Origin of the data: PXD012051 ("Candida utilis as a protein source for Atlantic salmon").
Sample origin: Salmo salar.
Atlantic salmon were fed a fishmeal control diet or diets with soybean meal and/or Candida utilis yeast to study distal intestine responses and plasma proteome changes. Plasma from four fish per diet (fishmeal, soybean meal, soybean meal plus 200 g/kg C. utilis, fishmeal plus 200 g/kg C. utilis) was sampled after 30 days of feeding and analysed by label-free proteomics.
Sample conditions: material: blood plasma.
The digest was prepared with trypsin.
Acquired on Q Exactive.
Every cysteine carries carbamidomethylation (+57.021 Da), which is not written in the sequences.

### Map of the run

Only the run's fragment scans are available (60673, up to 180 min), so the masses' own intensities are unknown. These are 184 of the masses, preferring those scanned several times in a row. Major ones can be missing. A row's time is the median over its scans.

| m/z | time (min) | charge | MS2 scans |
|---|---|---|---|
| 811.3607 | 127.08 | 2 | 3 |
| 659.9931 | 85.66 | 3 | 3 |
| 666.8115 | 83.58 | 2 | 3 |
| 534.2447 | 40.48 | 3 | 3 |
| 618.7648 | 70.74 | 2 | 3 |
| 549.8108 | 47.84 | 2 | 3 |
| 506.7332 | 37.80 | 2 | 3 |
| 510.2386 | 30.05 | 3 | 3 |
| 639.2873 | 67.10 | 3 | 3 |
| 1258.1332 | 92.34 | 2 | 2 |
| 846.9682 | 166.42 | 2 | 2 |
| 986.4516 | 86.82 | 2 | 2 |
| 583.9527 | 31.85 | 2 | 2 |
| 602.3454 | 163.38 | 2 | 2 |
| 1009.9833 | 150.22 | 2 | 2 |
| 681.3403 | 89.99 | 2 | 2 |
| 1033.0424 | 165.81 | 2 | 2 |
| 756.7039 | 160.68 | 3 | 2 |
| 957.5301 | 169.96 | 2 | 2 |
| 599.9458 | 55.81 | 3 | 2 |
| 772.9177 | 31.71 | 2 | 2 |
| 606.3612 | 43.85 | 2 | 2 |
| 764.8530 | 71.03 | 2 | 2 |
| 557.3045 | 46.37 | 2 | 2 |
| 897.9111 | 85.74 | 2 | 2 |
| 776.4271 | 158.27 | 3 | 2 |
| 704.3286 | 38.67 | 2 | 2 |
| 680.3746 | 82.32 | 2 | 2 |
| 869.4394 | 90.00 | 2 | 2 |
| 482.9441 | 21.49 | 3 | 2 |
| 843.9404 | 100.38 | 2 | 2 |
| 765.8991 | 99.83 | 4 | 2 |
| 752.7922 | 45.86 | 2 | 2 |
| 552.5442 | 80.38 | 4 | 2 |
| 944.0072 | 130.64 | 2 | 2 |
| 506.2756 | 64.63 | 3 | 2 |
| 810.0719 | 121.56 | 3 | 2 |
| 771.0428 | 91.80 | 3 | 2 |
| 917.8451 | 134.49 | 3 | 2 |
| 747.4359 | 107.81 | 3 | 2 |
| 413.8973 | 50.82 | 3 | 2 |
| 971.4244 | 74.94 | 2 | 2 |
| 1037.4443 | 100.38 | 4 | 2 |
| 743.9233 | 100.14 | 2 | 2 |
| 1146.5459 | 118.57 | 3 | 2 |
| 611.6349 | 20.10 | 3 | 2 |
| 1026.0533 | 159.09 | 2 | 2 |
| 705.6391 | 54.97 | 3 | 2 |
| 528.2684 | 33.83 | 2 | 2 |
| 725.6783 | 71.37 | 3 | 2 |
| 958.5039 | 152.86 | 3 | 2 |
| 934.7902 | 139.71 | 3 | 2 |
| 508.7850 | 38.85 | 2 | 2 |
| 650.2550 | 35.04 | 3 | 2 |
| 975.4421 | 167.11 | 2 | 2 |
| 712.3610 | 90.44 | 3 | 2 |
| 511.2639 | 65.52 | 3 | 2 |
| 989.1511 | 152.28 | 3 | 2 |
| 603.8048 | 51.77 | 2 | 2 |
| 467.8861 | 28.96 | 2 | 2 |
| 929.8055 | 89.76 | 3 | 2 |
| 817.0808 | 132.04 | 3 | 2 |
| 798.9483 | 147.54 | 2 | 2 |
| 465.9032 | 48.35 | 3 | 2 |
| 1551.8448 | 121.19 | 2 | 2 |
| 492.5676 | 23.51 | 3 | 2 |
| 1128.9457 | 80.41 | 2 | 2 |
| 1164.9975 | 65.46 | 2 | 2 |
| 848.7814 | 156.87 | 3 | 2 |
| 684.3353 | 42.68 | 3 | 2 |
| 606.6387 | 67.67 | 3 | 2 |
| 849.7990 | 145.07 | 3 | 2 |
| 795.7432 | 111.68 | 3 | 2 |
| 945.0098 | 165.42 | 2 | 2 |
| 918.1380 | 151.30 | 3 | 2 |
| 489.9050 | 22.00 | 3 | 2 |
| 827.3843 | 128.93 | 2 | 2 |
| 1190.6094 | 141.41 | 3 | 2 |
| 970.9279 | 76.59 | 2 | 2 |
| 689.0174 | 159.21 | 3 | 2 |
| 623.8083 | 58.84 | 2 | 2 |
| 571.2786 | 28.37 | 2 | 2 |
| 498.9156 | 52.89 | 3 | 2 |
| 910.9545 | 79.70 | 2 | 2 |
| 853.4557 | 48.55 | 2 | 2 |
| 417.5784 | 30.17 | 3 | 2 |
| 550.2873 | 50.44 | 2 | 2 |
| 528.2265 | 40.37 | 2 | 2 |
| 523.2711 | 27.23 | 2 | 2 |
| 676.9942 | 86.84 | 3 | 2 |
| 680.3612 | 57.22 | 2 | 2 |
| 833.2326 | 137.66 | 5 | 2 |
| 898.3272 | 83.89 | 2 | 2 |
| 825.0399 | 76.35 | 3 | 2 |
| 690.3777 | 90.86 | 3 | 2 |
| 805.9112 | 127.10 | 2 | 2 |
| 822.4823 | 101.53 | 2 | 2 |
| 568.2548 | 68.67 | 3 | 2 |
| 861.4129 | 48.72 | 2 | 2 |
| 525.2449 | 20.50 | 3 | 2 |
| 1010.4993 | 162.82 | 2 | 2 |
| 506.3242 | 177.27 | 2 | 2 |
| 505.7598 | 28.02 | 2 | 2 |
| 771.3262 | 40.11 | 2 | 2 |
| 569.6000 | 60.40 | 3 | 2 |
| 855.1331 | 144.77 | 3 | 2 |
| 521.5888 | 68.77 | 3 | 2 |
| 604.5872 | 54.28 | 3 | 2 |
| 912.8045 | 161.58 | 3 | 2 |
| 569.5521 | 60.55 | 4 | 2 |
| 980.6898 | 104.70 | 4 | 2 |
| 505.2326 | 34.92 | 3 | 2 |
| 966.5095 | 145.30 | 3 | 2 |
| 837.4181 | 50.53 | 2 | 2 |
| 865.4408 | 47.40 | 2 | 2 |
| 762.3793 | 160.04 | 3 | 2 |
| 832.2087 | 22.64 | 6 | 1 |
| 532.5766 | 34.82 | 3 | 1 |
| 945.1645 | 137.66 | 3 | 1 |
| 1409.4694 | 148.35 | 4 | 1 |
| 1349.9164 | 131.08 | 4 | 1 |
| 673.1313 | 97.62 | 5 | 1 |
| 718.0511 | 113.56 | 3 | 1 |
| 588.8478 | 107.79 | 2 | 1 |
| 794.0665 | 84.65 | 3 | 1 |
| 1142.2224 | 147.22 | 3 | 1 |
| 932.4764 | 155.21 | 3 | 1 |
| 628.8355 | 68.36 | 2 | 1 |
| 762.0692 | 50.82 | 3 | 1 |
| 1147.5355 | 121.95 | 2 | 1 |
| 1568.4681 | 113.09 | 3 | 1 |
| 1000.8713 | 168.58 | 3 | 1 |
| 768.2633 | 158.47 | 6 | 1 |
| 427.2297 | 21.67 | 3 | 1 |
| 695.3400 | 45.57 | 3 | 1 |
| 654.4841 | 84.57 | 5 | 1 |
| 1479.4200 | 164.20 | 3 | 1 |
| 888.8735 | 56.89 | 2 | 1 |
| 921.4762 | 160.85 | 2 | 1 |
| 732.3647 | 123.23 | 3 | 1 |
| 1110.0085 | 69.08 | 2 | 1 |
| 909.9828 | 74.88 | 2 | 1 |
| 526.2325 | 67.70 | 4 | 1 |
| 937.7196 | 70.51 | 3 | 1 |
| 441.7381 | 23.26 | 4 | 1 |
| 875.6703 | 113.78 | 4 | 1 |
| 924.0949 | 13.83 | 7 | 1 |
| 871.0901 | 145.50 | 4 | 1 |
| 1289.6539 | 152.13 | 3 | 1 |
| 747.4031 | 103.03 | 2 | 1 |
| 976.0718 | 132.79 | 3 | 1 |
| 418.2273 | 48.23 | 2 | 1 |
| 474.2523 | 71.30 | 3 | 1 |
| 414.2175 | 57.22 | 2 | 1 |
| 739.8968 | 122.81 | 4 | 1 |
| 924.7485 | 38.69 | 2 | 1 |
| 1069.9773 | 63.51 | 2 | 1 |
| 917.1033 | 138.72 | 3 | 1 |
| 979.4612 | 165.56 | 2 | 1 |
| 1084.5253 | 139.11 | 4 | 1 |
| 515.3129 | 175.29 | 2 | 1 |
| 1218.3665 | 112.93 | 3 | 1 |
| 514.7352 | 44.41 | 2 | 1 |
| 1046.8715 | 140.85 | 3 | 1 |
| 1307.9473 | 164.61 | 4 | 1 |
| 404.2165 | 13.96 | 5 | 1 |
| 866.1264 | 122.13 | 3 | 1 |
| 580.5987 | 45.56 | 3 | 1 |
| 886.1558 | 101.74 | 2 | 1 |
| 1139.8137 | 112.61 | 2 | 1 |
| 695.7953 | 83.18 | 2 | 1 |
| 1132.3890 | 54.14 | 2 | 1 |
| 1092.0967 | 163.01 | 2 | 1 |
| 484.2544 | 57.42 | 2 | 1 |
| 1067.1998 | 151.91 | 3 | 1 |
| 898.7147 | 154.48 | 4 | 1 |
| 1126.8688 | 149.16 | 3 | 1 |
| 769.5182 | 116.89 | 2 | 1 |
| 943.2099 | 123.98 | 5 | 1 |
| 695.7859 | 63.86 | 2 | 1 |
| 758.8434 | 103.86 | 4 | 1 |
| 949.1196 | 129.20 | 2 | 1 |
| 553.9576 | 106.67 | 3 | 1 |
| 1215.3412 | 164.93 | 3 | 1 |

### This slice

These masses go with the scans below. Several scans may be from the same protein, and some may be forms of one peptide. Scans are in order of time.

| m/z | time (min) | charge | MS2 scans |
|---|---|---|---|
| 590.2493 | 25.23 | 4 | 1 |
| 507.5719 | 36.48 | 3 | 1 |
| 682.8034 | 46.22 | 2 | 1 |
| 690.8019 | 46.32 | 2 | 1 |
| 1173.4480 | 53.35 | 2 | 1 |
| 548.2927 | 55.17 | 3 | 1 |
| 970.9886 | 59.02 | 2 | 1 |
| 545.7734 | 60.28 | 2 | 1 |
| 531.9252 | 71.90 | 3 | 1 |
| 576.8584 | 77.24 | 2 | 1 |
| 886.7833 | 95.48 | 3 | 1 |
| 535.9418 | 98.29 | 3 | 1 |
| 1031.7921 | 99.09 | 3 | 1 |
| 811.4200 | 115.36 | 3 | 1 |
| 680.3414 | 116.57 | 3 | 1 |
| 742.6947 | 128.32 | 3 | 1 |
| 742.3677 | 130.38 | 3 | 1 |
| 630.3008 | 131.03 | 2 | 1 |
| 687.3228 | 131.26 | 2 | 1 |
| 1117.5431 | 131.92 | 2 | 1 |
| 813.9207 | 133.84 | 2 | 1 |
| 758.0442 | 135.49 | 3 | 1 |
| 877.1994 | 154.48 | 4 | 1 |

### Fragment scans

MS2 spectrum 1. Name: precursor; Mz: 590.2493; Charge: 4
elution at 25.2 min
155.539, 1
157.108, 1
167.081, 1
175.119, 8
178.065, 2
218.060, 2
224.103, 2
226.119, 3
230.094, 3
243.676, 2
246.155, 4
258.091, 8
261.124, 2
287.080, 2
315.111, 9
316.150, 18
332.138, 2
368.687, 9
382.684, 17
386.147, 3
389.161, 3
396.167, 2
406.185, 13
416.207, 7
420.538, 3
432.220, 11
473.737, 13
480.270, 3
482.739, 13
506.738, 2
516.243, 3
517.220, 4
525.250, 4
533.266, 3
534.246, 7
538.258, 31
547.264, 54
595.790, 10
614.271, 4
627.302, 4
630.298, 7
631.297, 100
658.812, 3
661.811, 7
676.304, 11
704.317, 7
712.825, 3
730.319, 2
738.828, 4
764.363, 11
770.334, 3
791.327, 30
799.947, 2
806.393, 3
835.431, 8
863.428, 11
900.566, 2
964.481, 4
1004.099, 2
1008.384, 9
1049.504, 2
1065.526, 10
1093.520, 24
What each peak is: 175.119 is y(1)+ +R; 246.155 is y(2)+ +A; 406.185 is y(3)+ +C; 534.246 is y(4)+ +Q; 631.297 is y(5)+ +P; 316.150 is y(5)++; 791.327 is y(6)+ +C; 396.167 is y(6)++; 1008.384 is y(8)+ +GC; 416.207 is b(3)+ +RVC; 627.302 is b(6)+ +PGG; 764.363 is b(7)+ +H; 382.684 is b(7)++; 863.428 is b(8)+ +V; 432.220 is b(8)++; 964.481 is b(9)+ +T; 482.739 is b(9)++; 1093.520 is b(10)+ +E; 547.264 is b(10)++; 595.790 is b(11)++ +P; 704.317 is b(13)++ +CG; 157.108 is y(1)-H2O+; 389.161 is y(3)-NH3+; 517.220 is y(4)-NH3+; 614.271 is y(5)-NH3+; 473.737 is b(9)-H2O++; 538.258 is b(10)-H2O++; 835.431 is a(8)+; 1065.526 is a(10)+; 218.060 is int(CG); 226.119 is int(PQ); 230.094 is int(CP-CO); 258.091 is int(CP); 315.111 is int(CPG); 386.147 is int(CPQ)
Proposed peptide: RVCPGGHVTEPCGCCPQCAR
Match confidence: secure
Runners-up: -
Source protein: Cysteine-rich motor neuron 1 protein (LOC106613828, A0A1S3T5U8)

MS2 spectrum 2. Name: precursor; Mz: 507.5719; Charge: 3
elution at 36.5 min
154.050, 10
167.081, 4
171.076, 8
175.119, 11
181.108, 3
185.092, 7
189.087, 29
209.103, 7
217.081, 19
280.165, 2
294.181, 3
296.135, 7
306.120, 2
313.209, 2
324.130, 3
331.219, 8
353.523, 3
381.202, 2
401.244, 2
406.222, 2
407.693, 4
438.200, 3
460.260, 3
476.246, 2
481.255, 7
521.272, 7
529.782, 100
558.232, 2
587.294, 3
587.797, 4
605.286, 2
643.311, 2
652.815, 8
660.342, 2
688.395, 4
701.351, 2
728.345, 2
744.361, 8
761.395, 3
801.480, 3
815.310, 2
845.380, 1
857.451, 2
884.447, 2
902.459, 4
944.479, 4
What each peak is: 175.119 is y(1)+ +R; 331.219 is y(2)+ +R; 460.260 is y(3)+ +E; 660.342 is y(5)+ +AE; 761.395 is y(6)+ +T; 481.255 is y(8)++ +SI; 529.782 is y(9)++ +P; 587.294 is y(10)++ +D; 652.815 is y(11)++ +M; 217.081 is b(2)+ +SE; 313.209 is y(2)-H2O+; 643.311 is y(5)-NH3+; 744.361 is y(6)-NH3+; 857.451 is y(7)-NH3+; 944.479 is y(8)-NH3+; 521.272 is y(9)-NH3++; 189.087 is a(2)+; 167.081 is int(PS-H2O); 185.092 is int(PS); 587.797 is y(10)++ iso1
Proposed peptide: SEMDPSITAEERR
Match confidence: secure
Runners-up: -
Source protein: Complement C5 isoform X1 (c5, A0A1S3PRG9)

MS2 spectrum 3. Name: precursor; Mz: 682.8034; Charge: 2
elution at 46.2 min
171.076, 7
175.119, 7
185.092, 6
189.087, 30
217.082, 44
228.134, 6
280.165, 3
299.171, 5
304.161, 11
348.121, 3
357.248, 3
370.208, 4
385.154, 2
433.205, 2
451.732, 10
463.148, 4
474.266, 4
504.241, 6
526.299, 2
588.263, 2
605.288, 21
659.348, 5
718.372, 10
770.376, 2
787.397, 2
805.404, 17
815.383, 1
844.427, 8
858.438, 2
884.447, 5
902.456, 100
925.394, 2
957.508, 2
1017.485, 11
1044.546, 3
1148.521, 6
Against scan 2, this peptide measures about 156.10 Da lighter. Recurring here: scan 2's b(2)+ and y(1)+. Shifted by that mass, divided by the ion's charge: that scan's y(3)+ to 304.161 (y(2)+ here), y(5)+ to 504.241 (y(4)+ here), y(6)+ to 605.288 (y(5)+ here), y(9)++ to 451.732 (y(8)++ here).
What each peak is: 175.119 is y(1)+ +R; 304.161 is y(2)+ +E; 433.205 is y(3)+ +E; 504.241 is y(4)+ +A; 605.288 is y(5)+ +T; 718.372 is y(6)+ +I; 805.404 is y(7)+ +S; 902.456 is y(8)+ +P; 451.732 is y(8)++; 1017.485 is y(9)+ +D; 1148.521 is y(10)+ +M; 217.082 is b(2)+ +SE; 348.121 is b(3)+ +M; 463.148 is b(4)+ +D; 588.263 is y(5)-NH3+; 787.397 is y(7)-H2O+; 884.447 is y(8)-H2O+; 189.087 is a(2)+; 185.092 is int(PS)
Proposed peptide: SEMDPSITAEER
Match confidence: secure
Runners-up: -
Source protein: Complement C5 isoform X1 (c5, A0A1S3PRG9)
Likely co-fragmented peptide: VQAAVGPM(+15.99)TESLGEGQGQAAK/3 at m/z 682.34, with 228.134 is b(2)+; 299.171 is b(3)+; 370.208 is b(4)+; 474.266 is y(5)+; 526.299 is b(6)+; 659.348 is y(7)+

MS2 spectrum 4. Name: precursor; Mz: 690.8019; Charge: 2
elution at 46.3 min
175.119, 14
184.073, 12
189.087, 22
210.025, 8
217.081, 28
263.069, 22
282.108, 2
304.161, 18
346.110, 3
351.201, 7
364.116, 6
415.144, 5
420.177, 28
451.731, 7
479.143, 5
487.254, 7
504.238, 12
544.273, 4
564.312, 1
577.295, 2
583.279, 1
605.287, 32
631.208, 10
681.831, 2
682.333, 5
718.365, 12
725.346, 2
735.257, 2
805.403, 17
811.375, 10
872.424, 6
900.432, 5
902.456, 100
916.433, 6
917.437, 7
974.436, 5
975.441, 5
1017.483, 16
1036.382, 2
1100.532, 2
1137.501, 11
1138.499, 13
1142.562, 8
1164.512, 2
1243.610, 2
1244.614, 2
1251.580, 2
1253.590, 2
Against scan 3, this peptide measures about 16.00 Da heavier. The peaks in common include scan 3's y(2)+, y(4)+, y(5)+, y(6)+, y(7)+, y(8)+, y(8)++ and y(9)+. Moved by the same mass: scan 3's b(3)+ to 364.116, b(4)+ to 479.143, y(10)+ to 1164.512.
What each peak is: 175.119 is y(1)+ +R; 304.161 is y(2)+ +E; 504.238 is y(4)+ +AE; 605.287 is y(5)+ +T; 718.365 is y(6)+ +I; 805.403 is y(7)+ +S; 902.456 is y(8)+ +P; 451.731 is y(8)++; 1017.483 is y(9)+ +D; 1164.512 is y(10)+ +M(+15.99); 217.081 is b(2)+ +SE; 364.116 is b(3)+ +M(+15.99); 479.143 is b(4)+ +D; 415.144 is b(4)-CH4SO+; 189.087 is a(2)+; 263.069 is int(M(+15.99)D)
Proposed peptide: SEM(+15.99)DPSITAEER
Match confidence: secure
Runners-up: -
Source protein: Complement C5 isoform X1 (c5, A0A1S3PRG9)

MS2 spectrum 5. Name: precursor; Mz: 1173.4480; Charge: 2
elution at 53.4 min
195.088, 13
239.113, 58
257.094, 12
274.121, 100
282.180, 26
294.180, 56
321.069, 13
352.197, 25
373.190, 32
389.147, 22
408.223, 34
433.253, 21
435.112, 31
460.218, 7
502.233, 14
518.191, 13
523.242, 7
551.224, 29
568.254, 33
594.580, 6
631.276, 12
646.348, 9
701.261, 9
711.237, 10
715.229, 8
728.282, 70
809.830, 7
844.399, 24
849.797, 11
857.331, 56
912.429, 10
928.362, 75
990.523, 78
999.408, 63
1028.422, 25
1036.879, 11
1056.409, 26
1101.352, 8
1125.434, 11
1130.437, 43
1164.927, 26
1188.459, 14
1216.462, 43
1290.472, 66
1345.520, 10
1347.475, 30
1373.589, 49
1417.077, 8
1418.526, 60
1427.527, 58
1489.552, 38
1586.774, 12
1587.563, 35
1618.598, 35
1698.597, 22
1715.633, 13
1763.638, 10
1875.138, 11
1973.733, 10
What each peak is: 294.180 is y(2)+ +FK; 408.223 is y(3)+ +N; 568.254 is y(4)+ +C; 728.282 is y(5)+ +C; 857.331 is y(6)+ +E; 928.362 is y(7)+ +A; 999.408 is y(8)+ +A; 1130.437 is y(9)+ +M; 1290.472 is y(10)+ +C; 1427.527 is y(11)+ +H; 1587.563 is y(12)+ +C; 1715.633 is y(13)+ +Q; 1973.733 is y(15)+ +EE; 1036.879 is y(16)++ +V; 274.121 is b(2)+ +LC; 373.190 is b(3)+ +V; 502.233 is b(4)+ +E; 631.276 is b(5)+ +E; 1056.409 is b(8)+ +QCH; 1216.462 is b(9)+ +C; 1347.475 is b(10)+ +M; 1418.526 is b(11)+ +A; 1489.552 is b(12)+ +A; 1618.598 is b(13)+ +E; 551.224 is y(4)-NH3+; 1698.597 is y(13)-NH3+; 849.797 is y(13)-NH3++; 701.261 is b(11)-NH3++; 1028.422 is a(8)+; 1188.459 is a(9)+; 1164.927 is prec-NH3++; 321.069 is int(CC); 389.147 is int(CVE); 435.112 is int(CCN); 518.191 is int(CVEE)
Proposed peptide: LCVEEQCHCMAAECCNFK
Match confidence: secure
Runners-up: -
Source protein: Complement C5 isoform X1 (c5, A0A1S3PRG9)

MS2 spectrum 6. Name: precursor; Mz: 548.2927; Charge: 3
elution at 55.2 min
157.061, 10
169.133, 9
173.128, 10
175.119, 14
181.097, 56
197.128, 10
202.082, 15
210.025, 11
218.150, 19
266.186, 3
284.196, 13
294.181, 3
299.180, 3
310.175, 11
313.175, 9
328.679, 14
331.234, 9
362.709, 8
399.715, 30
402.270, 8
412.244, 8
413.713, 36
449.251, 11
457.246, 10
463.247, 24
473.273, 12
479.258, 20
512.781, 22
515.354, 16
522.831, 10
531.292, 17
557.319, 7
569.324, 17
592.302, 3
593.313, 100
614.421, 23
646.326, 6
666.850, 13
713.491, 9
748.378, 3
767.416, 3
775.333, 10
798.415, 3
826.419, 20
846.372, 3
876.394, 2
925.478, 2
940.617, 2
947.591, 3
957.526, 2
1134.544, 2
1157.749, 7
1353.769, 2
What each peak is: 310.175 is y(2)+ +YK; 457.246 is y(3)+ +F; 479.258 is b(8)++; 593.313 is b(10)++ +LD; 666.850 is b(11)++ +F; 748.378 is b(12)++ +Y; 592.302 is y(10)-NH3++
Proposed peptide: RRELTATELDFYK selected as M+1
Match confidence: favoured
Runners-up: -
Source protein: Uncharacterized protein LOC106573538 (LOC106573538, A0A1S3MLN9), if the peptide is right

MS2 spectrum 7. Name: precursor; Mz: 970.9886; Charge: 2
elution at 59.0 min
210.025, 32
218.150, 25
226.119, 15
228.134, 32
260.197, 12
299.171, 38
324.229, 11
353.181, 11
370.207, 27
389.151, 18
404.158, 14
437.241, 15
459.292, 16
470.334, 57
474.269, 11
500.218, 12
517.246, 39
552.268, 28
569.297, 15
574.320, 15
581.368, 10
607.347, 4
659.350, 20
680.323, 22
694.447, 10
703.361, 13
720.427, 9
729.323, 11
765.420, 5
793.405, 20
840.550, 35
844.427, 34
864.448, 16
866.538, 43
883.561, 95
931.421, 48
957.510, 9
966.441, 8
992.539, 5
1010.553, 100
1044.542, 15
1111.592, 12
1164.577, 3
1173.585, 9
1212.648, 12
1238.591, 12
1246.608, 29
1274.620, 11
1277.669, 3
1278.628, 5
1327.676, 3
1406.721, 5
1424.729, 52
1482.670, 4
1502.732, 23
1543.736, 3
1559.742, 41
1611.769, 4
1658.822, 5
What each peak is: 218.150 is y(2)+ +AK; 459.292 is y(4)+ +QI; 574.320 is y(5)+ +D; 703.361 is y(6)+ +E; 1010.553 is y(9)+ +PPI; 1111.592 is y(10)+ +T; 1212.648 is y(11)+ +T; 1327.676 is y(12)+ +D; 1424.729 is y(13)+ +P; 517.246 is b(4)+; 729.323 is b(6)+ +PD; 931.421 is b(8)+ +TT; 1482.670 is b(13)+; 992.539 is y(9)-H2O+; 1406.721 is y(13)-H2O+; 226.119 is b(2)-H2O+; 500.218 is b(4)-NH3+; 389.151 is int(DLC); 437.241 is int(PPIE); 552.268 is int(PPIED); 680.323 is int(PPIEDQ)
Proposed peptide: KDLCPDTTPPIEDQIAK
Match confidence: secure
Runners-up: -
Source protein: Uncharacterized protein LOC106573538 (LOC106573538, A0A1S3MLN9)

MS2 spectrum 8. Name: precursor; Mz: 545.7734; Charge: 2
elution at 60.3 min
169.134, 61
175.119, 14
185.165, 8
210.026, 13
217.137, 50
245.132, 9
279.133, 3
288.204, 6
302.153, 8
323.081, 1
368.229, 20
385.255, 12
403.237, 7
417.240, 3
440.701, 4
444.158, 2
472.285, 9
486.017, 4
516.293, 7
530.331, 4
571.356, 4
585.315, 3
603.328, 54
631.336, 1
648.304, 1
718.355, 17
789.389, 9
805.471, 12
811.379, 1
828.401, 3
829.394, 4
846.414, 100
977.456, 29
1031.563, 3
What each peak is: 175.119 is y(1)+ +R; 288.204 is y(2)+ +I; 385.255 is y(3)+ +P; 516.293 is y(4)+ +M; 603.328 is y(5)+ +S; 718.355 is y(6)+ +D; 789.389 is y(7)+ +A; 846.414 is y(8)+ +G; 977.456 is y(9)+ +M; 245.132 is b(2)+ +IM; 302.153 is b(3)+ +G; 368.229 is y(3)-NH3+; 585.315 is y(5)-H2O+; 828.401 is y(8)-H2O+; 829.394 is y(8)-NH3+; 217.137 is a(2)+
Proposed peptide: IMGADSMPIR
Match confidence: secure
Runners-up: -
Source protein: Complement C5 isoform X1 (c5, A0A1S3PRG9)

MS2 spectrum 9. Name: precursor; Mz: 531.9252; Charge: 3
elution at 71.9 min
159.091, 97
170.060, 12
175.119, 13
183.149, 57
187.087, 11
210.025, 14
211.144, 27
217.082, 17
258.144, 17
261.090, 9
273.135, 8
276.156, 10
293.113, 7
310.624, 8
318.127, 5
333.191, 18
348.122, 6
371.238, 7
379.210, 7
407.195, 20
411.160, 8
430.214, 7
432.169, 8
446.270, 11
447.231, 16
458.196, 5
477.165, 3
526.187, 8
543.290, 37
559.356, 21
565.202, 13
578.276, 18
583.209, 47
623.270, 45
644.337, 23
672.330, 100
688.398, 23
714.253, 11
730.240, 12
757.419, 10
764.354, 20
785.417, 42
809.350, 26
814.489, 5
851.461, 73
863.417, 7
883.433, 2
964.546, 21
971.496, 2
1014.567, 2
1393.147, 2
What each peak is: 276.156 is y(2)+ +EK; 407.195 is y(3)+ +M; 623.270 is y(5)+ +SE; 809.350 is y(6)+ +W; 371.238 is b(3)+ +TLR; 543.290 is b(5)+ +GD; 672.330 is b(6)+ +E; 785.417 is b(7)+ +L; 971.496 is b(8)+ +W; 258.144 is y(2)-H2O+; 644.337 is a(6)+; 757.419 is a(7)+; 217.082 is int(SE); 261.090 is int(EM); 348.122 is int(SEM); 458.196 is int(RGDE); 477.165 is int(SEME); 159.091 is W immonium
Proposed peptide: TLRGDELWSEMEK
Match confidence: secure
Runners-up: -
Source protein: Cysteine-rich motor neuron 1 protein (LOC106613828, A0A1S3T5U8)

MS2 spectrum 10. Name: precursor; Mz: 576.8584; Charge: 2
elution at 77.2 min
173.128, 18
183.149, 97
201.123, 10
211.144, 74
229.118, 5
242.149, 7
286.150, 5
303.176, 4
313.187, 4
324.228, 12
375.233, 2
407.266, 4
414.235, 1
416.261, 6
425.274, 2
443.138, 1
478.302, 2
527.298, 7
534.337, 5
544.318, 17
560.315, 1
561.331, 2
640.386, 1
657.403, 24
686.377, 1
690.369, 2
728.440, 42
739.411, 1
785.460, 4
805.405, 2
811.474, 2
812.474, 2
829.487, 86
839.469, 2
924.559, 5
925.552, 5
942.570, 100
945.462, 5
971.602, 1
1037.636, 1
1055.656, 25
What each peak is: 829.487 is y(7)+; 942.570 is y(8)+ +L; 1055.656 is y(9)+ +I; 211.144 is b(2)+ +PI; 324.228 is b(3)+ +L; 811.474 is y(7)-H2O+; 924.559 is y(8)-H2O+; 925.552 is y(8)-NH3+; 1037.636 is y(9)-H2O+; 183.149 is a(2)+; 201.123 is int(LD-CO); 229.118 is int(LD); 812.474 is y(7)-H2O+ iso1
Proposed peptide: PILDKILANR
Match confidence: uncertain
Runners-up: -

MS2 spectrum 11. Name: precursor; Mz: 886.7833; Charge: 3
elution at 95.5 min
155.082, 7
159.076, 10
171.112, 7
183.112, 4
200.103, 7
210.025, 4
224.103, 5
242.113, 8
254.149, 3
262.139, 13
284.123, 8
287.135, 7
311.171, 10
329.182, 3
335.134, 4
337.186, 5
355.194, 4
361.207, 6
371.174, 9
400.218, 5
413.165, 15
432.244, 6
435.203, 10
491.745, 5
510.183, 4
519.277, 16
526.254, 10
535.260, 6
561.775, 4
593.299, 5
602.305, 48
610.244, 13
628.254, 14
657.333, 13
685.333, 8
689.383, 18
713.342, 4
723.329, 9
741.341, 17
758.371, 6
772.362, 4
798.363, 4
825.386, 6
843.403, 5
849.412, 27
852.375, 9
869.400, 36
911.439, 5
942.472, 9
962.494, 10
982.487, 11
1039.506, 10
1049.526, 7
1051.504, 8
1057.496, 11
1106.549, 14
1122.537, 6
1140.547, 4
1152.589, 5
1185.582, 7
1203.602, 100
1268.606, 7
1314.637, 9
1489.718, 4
What each peak is: none made
Proposed peptide: none found

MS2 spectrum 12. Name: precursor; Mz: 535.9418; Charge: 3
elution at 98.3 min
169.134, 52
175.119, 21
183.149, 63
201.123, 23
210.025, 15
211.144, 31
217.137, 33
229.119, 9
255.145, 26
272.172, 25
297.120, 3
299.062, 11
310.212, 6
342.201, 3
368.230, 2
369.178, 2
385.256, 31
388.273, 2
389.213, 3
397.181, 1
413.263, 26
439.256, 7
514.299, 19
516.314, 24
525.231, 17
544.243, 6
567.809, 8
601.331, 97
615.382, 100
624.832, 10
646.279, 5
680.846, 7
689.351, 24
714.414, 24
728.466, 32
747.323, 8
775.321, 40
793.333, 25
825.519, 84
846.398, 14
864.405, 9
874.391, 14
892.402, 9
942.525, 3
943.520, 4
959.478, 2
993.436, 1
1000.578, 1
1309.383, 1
What each peak is: 175.119 is y(1)+ +R; 272.172 is y(2)+ +P; 385.256 is y(3)+ +I; 514.299 is y(4)+ +E; 601.331 is y(5)+ +S; 714.414 is y(6)+ +I; 567.809 is y(10)++; 624.832 is y(11)++ +N; 689.351 is y(12)++ +E; 229.119 is b(2)+ +EV; 793.333 is b(7)+; 892.402 is b(8)+ +V; 255.145 is y(2)-NH3+; 368.230 is y(3)-NH3+; 680.846 is y(12)-NH3++; 525.231 is b(5)-H2O+; 775.321 is b(7)-H2O+; 874.391 is b(8)-H2O+; 201.123 is a(2)+; 864.405 is a(8)+; 183.149 is int(IP-CO); 211.144 is int(IP)
Proposed peptide: EVENAVEVISEIPR and a sodium ion in place of a proton (+21.982 Da), position not fixed by the fragments
Match confidence: probable
Runners-up: -
Source protein: Uncharacterized protein LOC106573538 (LOC106573538, A0A1S3MLN9)

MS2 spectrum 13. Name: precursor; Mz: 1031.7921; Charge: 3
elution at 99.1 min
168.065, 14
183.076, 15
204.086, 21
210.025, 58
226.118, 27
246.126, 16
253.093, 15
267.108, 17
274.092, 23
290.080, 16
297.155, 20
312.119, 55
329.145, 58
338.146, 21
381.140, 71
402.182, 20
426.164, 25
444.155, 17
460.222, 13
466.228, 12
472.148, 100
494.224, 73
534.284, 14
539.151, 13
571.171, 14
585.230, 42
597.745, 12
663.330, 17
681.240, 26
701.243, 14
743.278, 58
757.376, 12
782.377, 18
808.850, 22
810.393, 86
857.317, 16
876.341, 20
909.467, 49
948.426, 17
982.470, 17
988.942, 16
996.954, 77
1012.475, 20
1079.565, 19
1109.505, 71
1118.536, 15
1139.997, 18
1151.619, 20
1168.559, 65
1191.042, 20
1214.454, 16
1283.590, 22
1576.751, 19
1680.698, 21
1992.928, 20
What each peak is: 782.377 is y(6)+; 1012.475 is y(8)+ +TE; 1168.559 is y(10)+ +GV; 1283.590 is y(11)+ +D; 948.426 is y(16)++; 996.954 is y(17)++ +P; 1109.505 is y(19)++ +PQ; 1191.042 is y(20)++ +Y; 183.076 is b(2)+ +(-17.03)-QA; 312.119 is b(3)+ +E; 472.148 is b(4)+ +C; 585.230 is b(5)+ +L; 876.341 is b(7)+ +QY; 444.155 is a(4)+; 297.155 is int(QPA); 402.182 is int(CLQ)
Proposed peptide: (-17.03)-QAECLQYPQPAQYSYDGVTEFCAEKK
Match confidence: probable
Runners-up: -
Source protein: Saxitoxin and tetrodotoxin-binding protein 2 (LOC106604696, A0A1S3RTD1)

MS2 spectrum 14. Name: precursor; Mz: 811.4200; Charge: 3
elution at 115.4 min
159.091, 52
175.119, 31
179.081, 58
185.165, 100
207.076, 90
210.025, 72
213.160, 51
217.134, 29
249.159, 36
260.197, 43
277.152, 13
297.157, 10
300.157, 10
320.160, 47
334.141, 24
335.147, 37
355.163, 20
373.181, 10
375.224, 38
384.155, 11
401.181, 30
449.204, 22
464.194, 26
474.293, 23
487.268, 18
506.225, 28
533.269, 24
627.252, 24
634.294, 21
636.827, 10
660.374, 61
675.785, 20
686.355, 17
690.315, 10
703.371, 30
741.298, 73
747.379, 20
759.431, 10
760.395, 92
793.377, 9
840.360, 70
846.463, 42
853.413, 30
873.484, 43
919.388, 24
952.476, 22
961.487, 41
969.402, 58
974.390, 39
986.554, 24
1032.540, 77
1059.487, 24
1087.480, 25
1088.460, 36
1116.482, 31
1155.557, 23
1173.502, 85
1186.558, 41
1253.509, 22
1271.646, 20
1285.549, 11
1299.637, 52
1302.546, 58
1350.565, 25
What each peak is: 175.119 is y(1)+ +R; 533.269 is y(5)+; 703.371 is y(7)+ +GI; 760.395 is y(8)+ +G; 873.484 is y(9)+ +L; 986.554 is y(10)+ +L; 853.413 is b(8)+; 952.476 is b(9)+ +V; 686.355 is y(7)-NH3+
Proposed peptide: HLGFDPSVVSDYQLLGGISEAAR selected as M+1
Match confidence: probable
Runners-up: -
Source protein: Lysosomal Pro-X carboxypeptidase isoform X1 (prcp, A0ABM3DMQ5)

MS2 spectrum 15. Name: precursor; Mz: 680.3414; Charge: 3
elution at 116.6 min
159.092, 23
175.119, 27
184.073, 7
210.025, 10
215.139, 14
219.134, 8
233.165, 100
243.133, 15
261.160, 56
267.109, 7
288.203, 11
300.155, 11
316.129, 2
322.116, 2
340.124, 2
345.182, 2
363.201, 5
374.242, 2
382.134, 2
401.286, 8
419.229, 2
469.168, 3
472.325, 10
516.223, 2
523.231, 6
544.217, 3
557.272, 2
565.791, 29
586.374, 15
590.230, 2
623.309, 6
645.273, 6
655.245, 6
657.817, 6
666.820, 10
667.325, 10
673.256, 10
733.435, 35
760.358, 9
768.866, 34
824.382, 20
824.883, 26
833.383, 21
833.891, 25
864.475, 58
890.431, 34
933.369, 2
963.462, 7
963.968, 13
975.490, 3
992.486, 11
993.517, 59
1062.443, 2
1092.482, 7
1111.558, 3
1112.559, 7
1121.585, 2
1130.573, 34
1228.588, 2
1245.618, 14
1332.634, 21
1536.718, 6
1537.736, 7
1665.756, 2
What each peak is: 175.119 is y(1)+ +R; 288.203 is y(2)+ +L; 401.286 is y(3)+ +I; 472.325 is y(4)+ +A; 586.374 is y(5)+ +N; 733.435 is y(6)+ +F; 864.475 is y(7)+ +M; 993.517 is y(8)+ +E; 1130.573 is y(9)+ +H; 565.791 is y(9)++; 623.309 is y(10)++ +D; 1332.634 is y(11)+ +S; 666.820 is y(11)++; 1536.718 is y(13)+ +GF; 768.866 is y(13)++; 1665.756 is y(14)+ +E; 833.383 is y(14)++; 963.462 is y(16)++ +FI; 261.160 is b(2)+ +IF; 374.242 is b(3)+ +I; 1112.559 is y(9)-H2O+; 557.272 is y(9)-NH3++; 1228.588 is y(10)-NH3+; 657.817 is y(11)-H2O++; 760.358 is y(13)-NH3++; 824.382 is y(14)-H2O++; 824.883 is y(14)-NH3++; 233.165 is a(2)+; 215.139 is int(IE-CO); 243.133 is int(IE); 267.109 is int(HE); 300.155 is int(IEG); 322.116 is int(SDH-H2O); 340.124 is int(SDH); 382.134 is int(DHE); 469.168 is int(SDHE); 667.325 is y(11)++ iso1; 833.891 is y(14)++ iso1; 963.968 is y(16)++ iso1
Proposed peptide: IFIEGFSDHEMFNAILR
Match confidence: secure
Runners-up: -
Source protein: Saxitoxin and tetrodotoxin-binding protein 2 (LOC106604696, A0A1S3RTD1)

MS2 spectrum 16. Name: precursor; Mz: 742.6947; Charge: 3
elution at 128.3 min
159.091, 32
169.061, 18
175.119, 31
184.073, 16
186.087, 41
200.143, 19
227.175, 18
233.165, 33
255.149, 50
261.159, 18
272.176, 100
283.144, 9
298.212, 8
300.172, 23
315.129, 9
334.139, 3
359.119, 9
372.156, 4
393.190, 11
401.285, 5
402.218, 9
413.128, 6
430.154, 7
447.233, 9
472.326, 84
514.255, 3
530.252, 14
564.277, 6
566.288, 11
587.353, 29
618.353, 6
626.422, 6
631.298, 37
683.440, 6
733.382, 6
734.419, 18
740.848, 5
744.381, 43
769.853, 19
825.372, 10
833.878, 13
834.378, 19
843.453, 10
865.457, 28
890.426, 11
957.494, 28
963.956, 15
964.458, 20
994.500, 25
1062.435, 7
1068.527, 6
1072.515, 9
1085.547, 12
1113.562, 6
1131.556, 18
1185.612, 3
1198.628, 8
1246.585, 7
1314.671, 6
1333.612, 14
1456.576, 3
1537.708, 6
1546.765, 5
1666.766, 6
Relative to scan 15, this peptide measures about 187.06 Da heavier. Recurring here: that scan's y(1)+, y(3)+ and y(4)+.
What each peak is: 175.119 is y(1)+ +R; 401.285 is y(3)+ +IL; 472.326 is y(4)+ +A; 587.353 is y(5)+ +N(+0.98); 734.419 is y(6)+ +F; 865.457 is y(7)+ +M; 994.500 is y(8)+ +E; 1131.556 is y(9)+ +H; 566.288 is y(9)++; 1246.585 is y(10)+ +D; 1333.612 is y(11)+ +S; 740.848 is y(12)++ +F; 1537.708 is y(13)+ +G; 1666.766 is y(14)+ +E; 833.878 is y(14)++; 890.426 is y(15)++ +I; 963.956 is y(16)++ +F; 300.172 is b(2)+ +WI; 447.233 is b(3)+ +F; 1113.562 is y(9)-H2O+; 825.372 is y(14)-NH3++; 272.176 is a(2)+; 227.175 is int(IL); 233.165 is int(IF-CO); 261.159 is int(IF); 298.212 is int(AIL); 334.139 is int(EGF); 159.091 is W immonium; 834.378 is y(14)++ iso1; 964.458 is y(16)++ iso1
Proposed peptide: WIFIEGFSDHEMFN(+0.98)AILR
Match confidence: secure
Runners-up: -
Source protein: Saxitoxin and tetrodotoxin-binding protein 2 (LOC106604696, A0A1S3RTD1)

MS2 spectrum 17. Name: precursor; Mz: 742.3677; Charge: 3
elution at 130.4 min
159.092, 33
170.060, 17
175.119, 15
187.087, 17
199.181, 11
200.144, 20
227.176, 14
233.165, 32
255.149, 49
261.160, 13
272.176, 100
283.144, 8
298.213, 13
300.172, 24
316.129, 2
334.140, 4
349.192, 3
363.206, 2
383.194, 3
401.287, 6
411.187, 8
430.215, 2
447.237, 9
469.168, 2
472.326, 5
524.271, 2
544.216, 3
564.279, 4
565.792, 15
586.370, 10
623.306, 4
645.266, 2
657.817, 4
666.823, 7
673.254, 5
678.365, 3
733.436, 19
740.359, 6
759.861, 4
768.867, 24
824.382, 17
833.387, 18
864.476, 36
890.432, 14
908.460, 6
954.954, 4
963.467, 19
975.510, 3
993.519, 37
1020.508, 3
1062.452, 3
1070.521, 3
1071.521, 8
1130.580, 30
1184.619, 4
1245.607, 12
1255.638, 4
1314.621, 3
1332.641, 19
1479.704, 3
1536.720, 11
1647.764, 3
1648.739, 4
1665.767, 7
Relative to scan 16, this peptide measures about 0.98 Da lighter. Shared peaks include scan 16's b(2)+, b(3)+, y(1)+, y(3)+ and y(4)+. Moved by the same mass: that scan's y(5)+ to 586.370, y(6)+ to 733.436, y(7)+ to 864.476, y(8)+ to 993.519, y(9)+ to 1130.580.
What each peak is: 175.119 is y(1)+ +R; 401.287 is y(3)+ +IL; 472.326 is y(4)+ +A; 586.370 is y(5)+ +N; 733.436 is y(6)+ +F; 864.476 is y(7)+ +M; 993.519 is y(8)+ +E; 1130.580 is y(9)+ +H; 565.792 is y(9)++; 1245.607 is y(10)+ +D; 623.306 is y(10)++; 1332.641 is y(11)+ +S; 666.823 is y(11)++; 1479.704 is y(12)+ +F; 740.359 is y(12)++; 1536.720 is y(13)+ +G; 768.867 is y(13)++; 1665.767 is y(14)+ +E; 833.387 is y(14)++; 963.467 is y(16)++ +FI; 300.172 is b(2)+ +WI; 447.237 is b(3)+ +F; 975.510 is y(8)-H2O+; 1314.621 is y(11)-H2O+; 657.817 is y(11)-H2O++; 759.861 is y(13)-H2O++; 1647.764 is y(14)-H2O+; 1648.739 is y(14)-NH3+; 824.382 is y(14)-H2O++; 954.954 is y(16)-NH3++; 272.176 is a(2)+; 199.181 is int(IL-CO); 227.176 is int(IL); 233.165 is int(IF-CO); 261.160 is int(IF); 298.213 is int(AIL); 316.129 is int(EGF-H2O); 334.140 is int(EGF); 469.168 is int(SDHE); 159.092 is W immonium
Proposed peptide: WIFIEGFSDHEMFNAILR
Match confidence: secure
Runners-up: -
Source protein: Saxitoxin and tetrodotoxin-binding protein 2 (LOC106604696, A0A1S3RTD1)

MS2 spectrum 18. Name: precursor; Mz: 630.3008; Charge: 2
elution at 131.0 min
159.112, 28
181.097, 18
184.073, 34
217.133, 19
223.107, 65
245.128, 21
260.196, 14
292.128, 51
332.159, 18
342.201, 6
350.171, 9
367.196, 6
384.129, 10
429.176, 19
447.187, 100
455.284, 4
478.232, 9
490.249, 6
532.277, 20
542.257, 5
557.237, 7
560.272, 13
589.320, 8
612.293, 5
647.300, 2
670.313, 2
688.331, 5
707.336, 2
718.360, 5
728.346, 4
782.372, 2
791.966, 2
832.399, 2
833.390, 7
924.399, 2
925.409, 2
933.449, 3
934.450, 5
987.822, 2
What each peak is: 223.107 is y(2)+ +FG; 782.372 is y(7)+; 350.171 is b(3)+ +SVY; 478.232 is b(4)+ +Q; 924.399 is b(8)+; 332.159 is b(3)-H2O+; 159.112 is a(2)+; 447.187 is int(PFSD); 560.272 is int(PFSDI); 707.336 is int(PFSDIF); 925.409 is b(8)+ iso1
Proposed peptide: SVYQPFSDIFG
Match confidence: favoured
Runners-up: -
Source protein: Uncharacterized protein LOC106573538 (LOC106573538, A0A1S3MLN9), if the peptide is right

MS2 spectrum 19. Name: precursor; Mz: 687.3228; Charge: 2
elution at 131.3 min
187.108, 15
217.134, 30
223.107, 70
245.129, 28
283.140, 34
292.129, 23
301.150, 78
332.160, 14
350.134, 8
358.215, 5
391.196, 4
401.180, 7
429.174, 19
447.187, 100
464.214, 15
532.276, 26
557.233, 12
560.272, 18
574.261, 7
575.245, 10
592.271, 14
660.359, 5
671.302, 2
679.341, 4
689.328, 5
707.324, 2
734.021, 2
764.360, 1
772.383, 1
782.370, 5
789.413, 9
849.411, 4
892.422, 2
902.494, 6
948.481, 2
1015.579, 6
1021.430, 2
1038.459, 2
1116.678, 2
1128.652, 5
What each peak is: 223.107 is y(2)+ +FG; 782.370 is y(7)+; 301.150 is b(3)+ +NSV; 464.214 is b(4)+ +Y; 592.271 is b(5)+ +Q; 689.328 is b(6)+ +P; 1038.459 is b(9)+ +FSD; 764.360 is y(7)-H2O+; 892.422 is y(8)-H2O+; 283.140 is b(3)-H2O+; 447.187 is b(4)-NH3+; 574.261 is b(5)-H2O+; 575.245 is b(5)-NH3+; 1021.430 is b(9)-NH3+; 187.108 is int(SV); 217.134 is int(PF-CO); 245.129 is int(PF); 292.129 is int(YQ); 332.160 is int(PFS); 350.134 is int(FSD); 391.196 is int(VYQ); 560.272 is int(PFSDI)
Proposed peptide: NSVYQPFSDIFG
Match confidence: secure
Runners-up: -
Source protein: Uncharacterized protein LOC106573538 (LOC106573538, A0A1S3MLN9)

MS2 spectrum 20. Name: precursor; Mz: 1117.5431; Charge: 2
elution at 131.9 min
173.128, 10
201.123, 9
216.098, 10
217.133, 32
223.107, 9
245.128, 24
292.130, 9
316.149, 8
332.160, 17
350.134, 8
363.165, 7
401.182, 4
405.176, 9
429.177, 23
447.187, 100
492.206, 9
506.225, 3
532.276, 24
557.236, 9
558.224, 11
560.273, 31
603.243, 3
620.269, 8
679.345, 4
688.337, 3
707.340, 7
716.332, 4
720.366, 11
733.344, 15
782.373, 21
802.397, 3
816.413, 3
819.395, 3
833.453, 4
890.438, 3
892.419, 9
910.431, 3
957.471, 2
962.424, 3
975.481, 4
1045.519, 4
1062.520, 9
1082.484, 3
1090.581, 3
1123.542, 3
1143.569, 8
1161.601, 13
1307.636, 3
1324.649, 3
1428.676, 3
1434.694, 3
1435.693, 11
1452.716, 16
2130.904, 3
Against scan 19, this peptide measures about 860.44 Da heavier. Recurring here: scan 19's y(2)+ and y(7)+. Shifted by that mass: scan 19's b(3)+ to 1161.601 (b(10)+ here), b(4)+ to 1324.649 (b(11)+ here), b(5)+ to 1452.716 (b(12)+ here).
What each peak is: 223.107 is y(2)+ +FG; 782.373 is y(7)+; 910.431 is y(8)+ +Q; 216.098 is b(2)+ +NT; 363.165 is b(3)+ +F; 492.206 is b(4)+ +E; 620.269 is b(5)+ +Q; 733.344 is b(6)+ +L; 975.481 is b(8)+ +KN; 1062.520 is b(9)+ +S; 1161.601 is b(10)+ +V; 1324.649 is b(11)+ +Y; 1452.716 is b(12)+ +Q; 892.419 is b(15)++ +PFS; 603.243 is b(5)-NH3+; 716.332 is b(6)-NH3+; 957.471 is b(8)-H2O+; 1143.569 is b(10)-H2O+; 1307.636 is b(11)-NH3+; 1434.694 is b(12)-H2O+; 1435.693 is b(12)-NH3+; 316.149 is int(SDI); 332.160 is int(PFS); 350.134 is int(FSD); 405.176 is int(FEQ); 447.187 is int(PFSD); 506.225 is int(TFEQ); 560.273 is int(PFSDI); 707.340 is int(PFSDIF)
Proposed peptide: NTFEQLKNSVYQPFSDIFG
Match confidence: secure
Runners-up: -
Source protein: Uncharacterized protein LOC106573538 (LOC106573538, A0A1S3MLN9)

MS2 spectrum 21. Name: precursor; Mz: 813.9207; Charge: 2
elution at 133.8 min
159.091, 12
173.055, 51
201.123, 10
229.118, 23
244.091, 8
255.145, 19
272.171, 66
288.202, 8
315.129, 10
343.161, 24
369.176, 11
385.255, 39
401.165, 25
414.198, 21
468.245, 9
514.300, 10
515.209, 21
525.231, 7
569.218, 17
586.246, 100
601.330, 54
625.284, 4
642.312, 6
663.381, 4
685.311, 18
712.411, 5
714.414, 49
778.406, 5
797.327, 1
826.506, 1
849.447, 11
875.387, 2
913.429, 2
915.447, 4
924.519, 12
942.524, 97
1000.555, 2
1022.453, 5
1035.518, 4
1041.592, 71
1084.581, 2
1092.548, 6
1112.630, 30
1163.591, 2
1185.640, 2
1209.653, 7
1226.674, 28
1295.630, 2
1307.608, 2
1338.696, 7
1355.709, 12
Compared with scan 12, the neutral mass is about 21.02 Da heavier. Recurring here: that scan's y(2)+, y(3)+, y(4)+, y(5)+ and y(6)+. Shifted by that mass: that scan's b(8)+ to 913.429.
What each peak is: 272.171 is y(2)+ +PR; 385.255 is y(3)+ +I; 514.300 is y(4)+ +E; 601.330 is y(5)+ +S; 714.414 is y(6)+ +I; 942.524 is y(8)+ +EV; 1041.592 is y(9)+ +V; 1112.630 is y(10)+ +A; 1226.674 is y(11)+ +N; 1355.709 is y(12)+ +E; 173.055 is b(1)+ +(+43.01)-E; 401.165 is b(3)+ +VE; 515.209 is b(4)+ +N; 586.246 is b(5)+ +A; 685.311 is b(6)+ +V; 913.429 is b(8)+ +EV; 255.145 is y(2)-NH3+; 924.519 is y(8)-H2O+; 1209.653 is y(11)-NH3+; 1338.696 is y(12)-NH3+; 569.218 is b(5)-NH3+; 797.327 is b(7)-NH3+; 201.123 is int(IS); 229.118 is int(VE); 244.091 is int(EN); 315.129 is int(ENA); 343.161 is int(VEN); 414.198 is int(VENA)
Proposed peptide: (+43.01)-EVENAVEVISEIPR
Match confidence: probable
Runners-up: -
Source protein: Uncharacterized protein LOC106573538 (LOC106573538, A0A1S3MLN9)

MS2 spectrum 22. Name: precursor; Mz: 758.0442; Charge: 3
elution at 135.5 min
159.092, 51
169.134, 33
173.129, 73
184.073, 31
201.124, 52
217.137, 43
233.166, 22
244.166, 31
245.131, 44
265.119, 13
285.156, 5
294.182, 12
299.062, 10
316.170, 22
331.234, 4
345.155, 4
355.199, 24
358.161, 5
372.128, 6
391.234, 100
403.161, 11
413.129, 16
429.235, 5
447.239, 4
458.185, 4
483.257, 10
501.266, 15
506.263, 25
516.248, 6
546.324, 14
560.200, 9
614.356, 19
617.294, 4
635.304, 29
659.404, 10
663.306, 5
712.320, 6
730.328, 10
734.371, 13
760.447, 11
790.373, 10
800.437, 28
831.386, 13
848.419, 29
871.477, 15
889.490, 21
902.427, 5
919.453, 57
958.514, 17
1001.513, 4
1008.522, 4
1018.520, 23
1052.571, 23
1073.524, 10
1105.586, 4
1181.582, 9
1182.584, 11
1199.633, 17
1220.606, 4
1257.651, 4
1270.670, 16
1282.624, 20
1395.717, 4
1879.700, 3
What each peak is: 294.182 is y(2)+ +FK; 391.234 is y(3)+ +P; 506.263 is y(4)+ +D; 635.304 is y(5)+ +E; 734.371 is y(6)+ +V; 848.419 is y(7)+ +N; 919.453 is y(8)+ +A; 1018.520 is y(9)+ +V; 1181.582 is y(10)+ +Y; 1282.624 is y(11)+ +T; 1395.717 is y(12)+ +I; 201.124 is b(2)+ +SI; 429.235 is b(4)+ +VE; 730.328 is b(7)+ +EGD; 617.294 is y(5)-H2O+; 831.386 is y(7)-NH3+; 902.427 is y(8)-NH3+; 712.320 is b(7)-H2O+; 1073.524 is b(10)-H2O+; 173.129 is a(2)+; 265.119 is int(TY); 285.156 is int(VAN); 358.161 is int(VEE); 458.185 is int(NVED); 1182.584 is y(10)+ iso1
Proposed peptide: SIVEEGDFITYVANVEDPFK
Match confidence: probable
Runners-up: -
Source protein: Complement C5 isoform X1 (c5, A0A1S3PRG9)

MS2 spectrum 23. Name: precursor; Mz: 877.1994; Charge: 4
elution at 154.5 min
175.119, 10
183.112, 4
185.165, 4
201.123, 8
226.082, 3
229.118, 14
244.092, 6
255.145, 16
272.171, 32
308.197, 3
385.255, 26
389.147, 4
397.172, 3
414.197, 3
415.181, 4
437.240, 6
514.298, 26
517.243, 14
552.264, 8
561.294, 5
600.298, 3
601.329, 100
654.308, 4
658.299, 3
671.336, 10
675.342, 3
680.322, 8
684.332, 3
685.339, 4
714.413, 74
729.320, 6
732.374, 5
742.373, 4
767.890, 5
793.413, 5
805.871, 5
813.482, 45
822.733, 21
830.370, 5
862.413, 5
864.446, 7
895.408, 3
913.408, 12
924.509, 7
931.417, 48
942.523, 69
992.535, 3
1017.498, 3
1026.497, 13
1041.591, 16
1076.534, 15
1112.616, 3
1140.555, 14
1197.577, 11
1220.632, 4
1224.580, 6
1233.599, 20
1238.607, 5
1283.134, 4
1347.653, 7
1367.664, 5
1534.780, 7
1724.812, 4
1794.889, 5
Against scan 7, this peptide measures about 1564.81 Da heavier. Shared peaks include that scan's b(4)+, b(6)+ and b(8)+.
What each peak is: 175.119 is y(1)+ +R; 272.171 is y(2)+ +P; 385.255 is y(3)+ +I; 514.298 is y(4)+ +E; 601.329 is y(5)+ +S; 714.413 is y(6)+ +I; 813.482 is y(7)+ +V; 942.523 is y(8)+ +E; 1041.591 is y(9)+ +V; 517.243 is b(4)+; 729.320 is b(6)+ +PD; 830.370 is b(7)+ +T; 931.417 is b(8)+ +T; 1238.607 is b(11)+ +PPI; 684.332 is b(12)++ +E; 805.871 is b(14)++ +DQ; 862.413 is b(15)++ +I; 1026.497 is b(18)++ +AKE; 1140.555 is b(20)++ +VE; 1197.577 is b(21)++ +N; 255.145 is y(2)-NH3+; 924.509 is y(8)-H2O+; 913.408 is b(8)-H2O+; 1017.498 is b(18)-H2O++; 1224.580 is b(22)-NH3++; 183.112 is int(IS-H2O); 201.123 is int(IS); 229.118 is int(DL); 244.092 is int(DQ); 308.197 is int(PPI); 389.147 is int(DLC); 414.197 is int(VENA); 415.181 is int(PDTT); 437.240 is int(PPIE); 552.264 is int(PPIED); 680.322 is int(PPIEDQ)
Proposed peptide: KDLCPDTTPPIEDQIAKEVENAVEVISEIPR
Match confidence: secure
Runners-up: -
Source protein: Uncharacterized protein LOC106573538 (LOC106573538, A0A1S3MLN9)

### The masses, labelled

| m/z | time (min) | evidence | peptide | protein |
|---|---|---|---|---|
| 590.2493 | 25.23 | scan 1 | RVCPGGHVTEPCGCCPQCAR | Cysteine-rich motor neuron 1 protein (A0A1S3T5U8) |
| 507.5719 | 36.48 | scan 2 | SEMDPSITAEERR | Complement C5 isoform X1 (A0A1S3PRG9) |
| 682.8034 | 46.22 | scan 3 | SEMDPSITAEER | Complement C5 isoform X1 (A0A1S3PRG9) |
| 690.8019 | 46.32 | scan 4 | SEM(+15.99)DPSITAEER | Complement C5 isoform X1 (A0A1S3PRG9) |
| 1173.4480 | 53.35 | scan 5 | LCVEEQCHCMAAECCNFK | Complement C5 isoform X1 (A0A1S3PRG9) |
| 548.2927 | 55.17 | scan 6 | RRELTATELDFYK selected as M+1 (uncertain) | Uncharacterized protein LOC106573538 (A0A1S3MLN9), if the peptide is right |
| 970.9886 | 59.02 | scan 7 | KDLCPDTTPPIEDQIAK | Uncharacterized protein LOC106573538 (A0A1S3MLN9) |
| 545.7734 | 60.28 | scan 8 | IMGADSMPIR | Complement C5 isoform X1 (A0A1S3PRG9) |
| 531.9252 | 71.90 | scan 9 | TLRGDELWSEMEK | Cysteine-rich motor neuron 1 protein (A0A1S3T5U8) |
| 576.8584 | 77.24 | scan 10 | PILDKILANR (only a guess) | - |
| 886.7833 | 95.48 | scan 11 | no label | - |
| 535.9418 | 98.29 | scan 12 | EVENAVEVISEIPR and a sodium ion in place of a proton (+21.982 Da), position not fixed by the fragments | Uncharacterized protein LOC106573538 (A0A1S3MLN9) |
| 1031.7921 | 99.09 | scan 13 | (-17.03)-QAECLQYPQPAQYSYDGVTEFCAEKK | Saxitoxin and tetrodotoxin-binding protein 2 (A0A1S3RTD1) |
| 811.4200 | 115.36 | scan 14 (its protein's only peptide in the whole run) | HLGFDPSVVSDYQLLGGISEAAR selected as M+1 | prcp (rests on one peptide) |
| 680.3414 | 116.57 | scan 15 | IFIEGFSDHEMFNAILR | Saxitoxin and tetrodotoxin-binding protein 2 (A0A1S3RTD1) |
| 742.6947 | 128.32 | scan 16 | WIFIEGFSDHEMFN(+0.98)AILR | Saxitoxin and tetrodotoxin-binding protein 2 (A0A1S3RTD1) |
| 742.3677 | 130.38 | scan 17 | WIFIEGFSDHEMFNAILR | Saxitoxin and tetrodotoxin-binding protein 2 (A0A1S3RTD1) |
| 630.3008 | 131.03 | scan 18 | SVYQPFSDIFG (uncertain) | Uncharacterized protein LOC106573538 (A0A1S3MLN9), if the peptide is right |
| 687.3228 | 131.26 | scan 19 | NSVYQPFSDIFG | Uncharacterized protein LOC106573538 (A0A1S3MLN9) |
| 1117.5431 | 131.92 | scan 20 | NTFEQLKNSVYQPFSDIFG | Uncharacterized protein LOC106573538 (A0A1S3MLN9) |
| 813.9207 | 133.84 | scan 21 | (+43.01)-EVENAVEVISEIPR | Uncharacterized protein LOC106573538 (A0A1S3MLN9) |
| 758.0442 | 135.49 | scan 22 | SIVEEGDFITYVANVEDPFK | Complement C5 isoform X1 (A0A1S3PRG9) |
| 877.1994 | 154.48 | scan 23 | KDLCPDTTPPIEDQIAKEVENAVEVISEIPR | Uncharacterized protein LOC106573538 (A0A1S3MLN9) |

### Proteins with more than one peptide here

- Scans 1 and 9: 2 peptides of Cysteine-rich motor neuron 1 protein (LOC106613828, A0A1S3T5U8). These scans cover residues 84-103 and 194-206 of its 329 residues.
- Scans 2, 3, 4, 5, 8 and 22: 5 peptides of Complement C5 isoform X1 (c5, A0A1S3PRG9). These scans cover residues 1534-1564, 1582-1601 and 1634-1643 of its 1692 residues.
- Scans 7, 12, 19, 20, 21 and 23: 5 peptides of Uncharacterized protein LOC106573538 (LOC106573538, A0A1S3MLN9). These scans cover residues 190-220 and 224-242 of its 242 residues. Scans 6 and 18 may belong here too.
- Scans 13, 15, 16 and 17: 3 peptides of Saxitoxin and tetrodotoxin-binding protein 2 (LOC106604696, A0A1S3RTD1). These scans cover residues 44-61 and 162-187 of its 203 residues.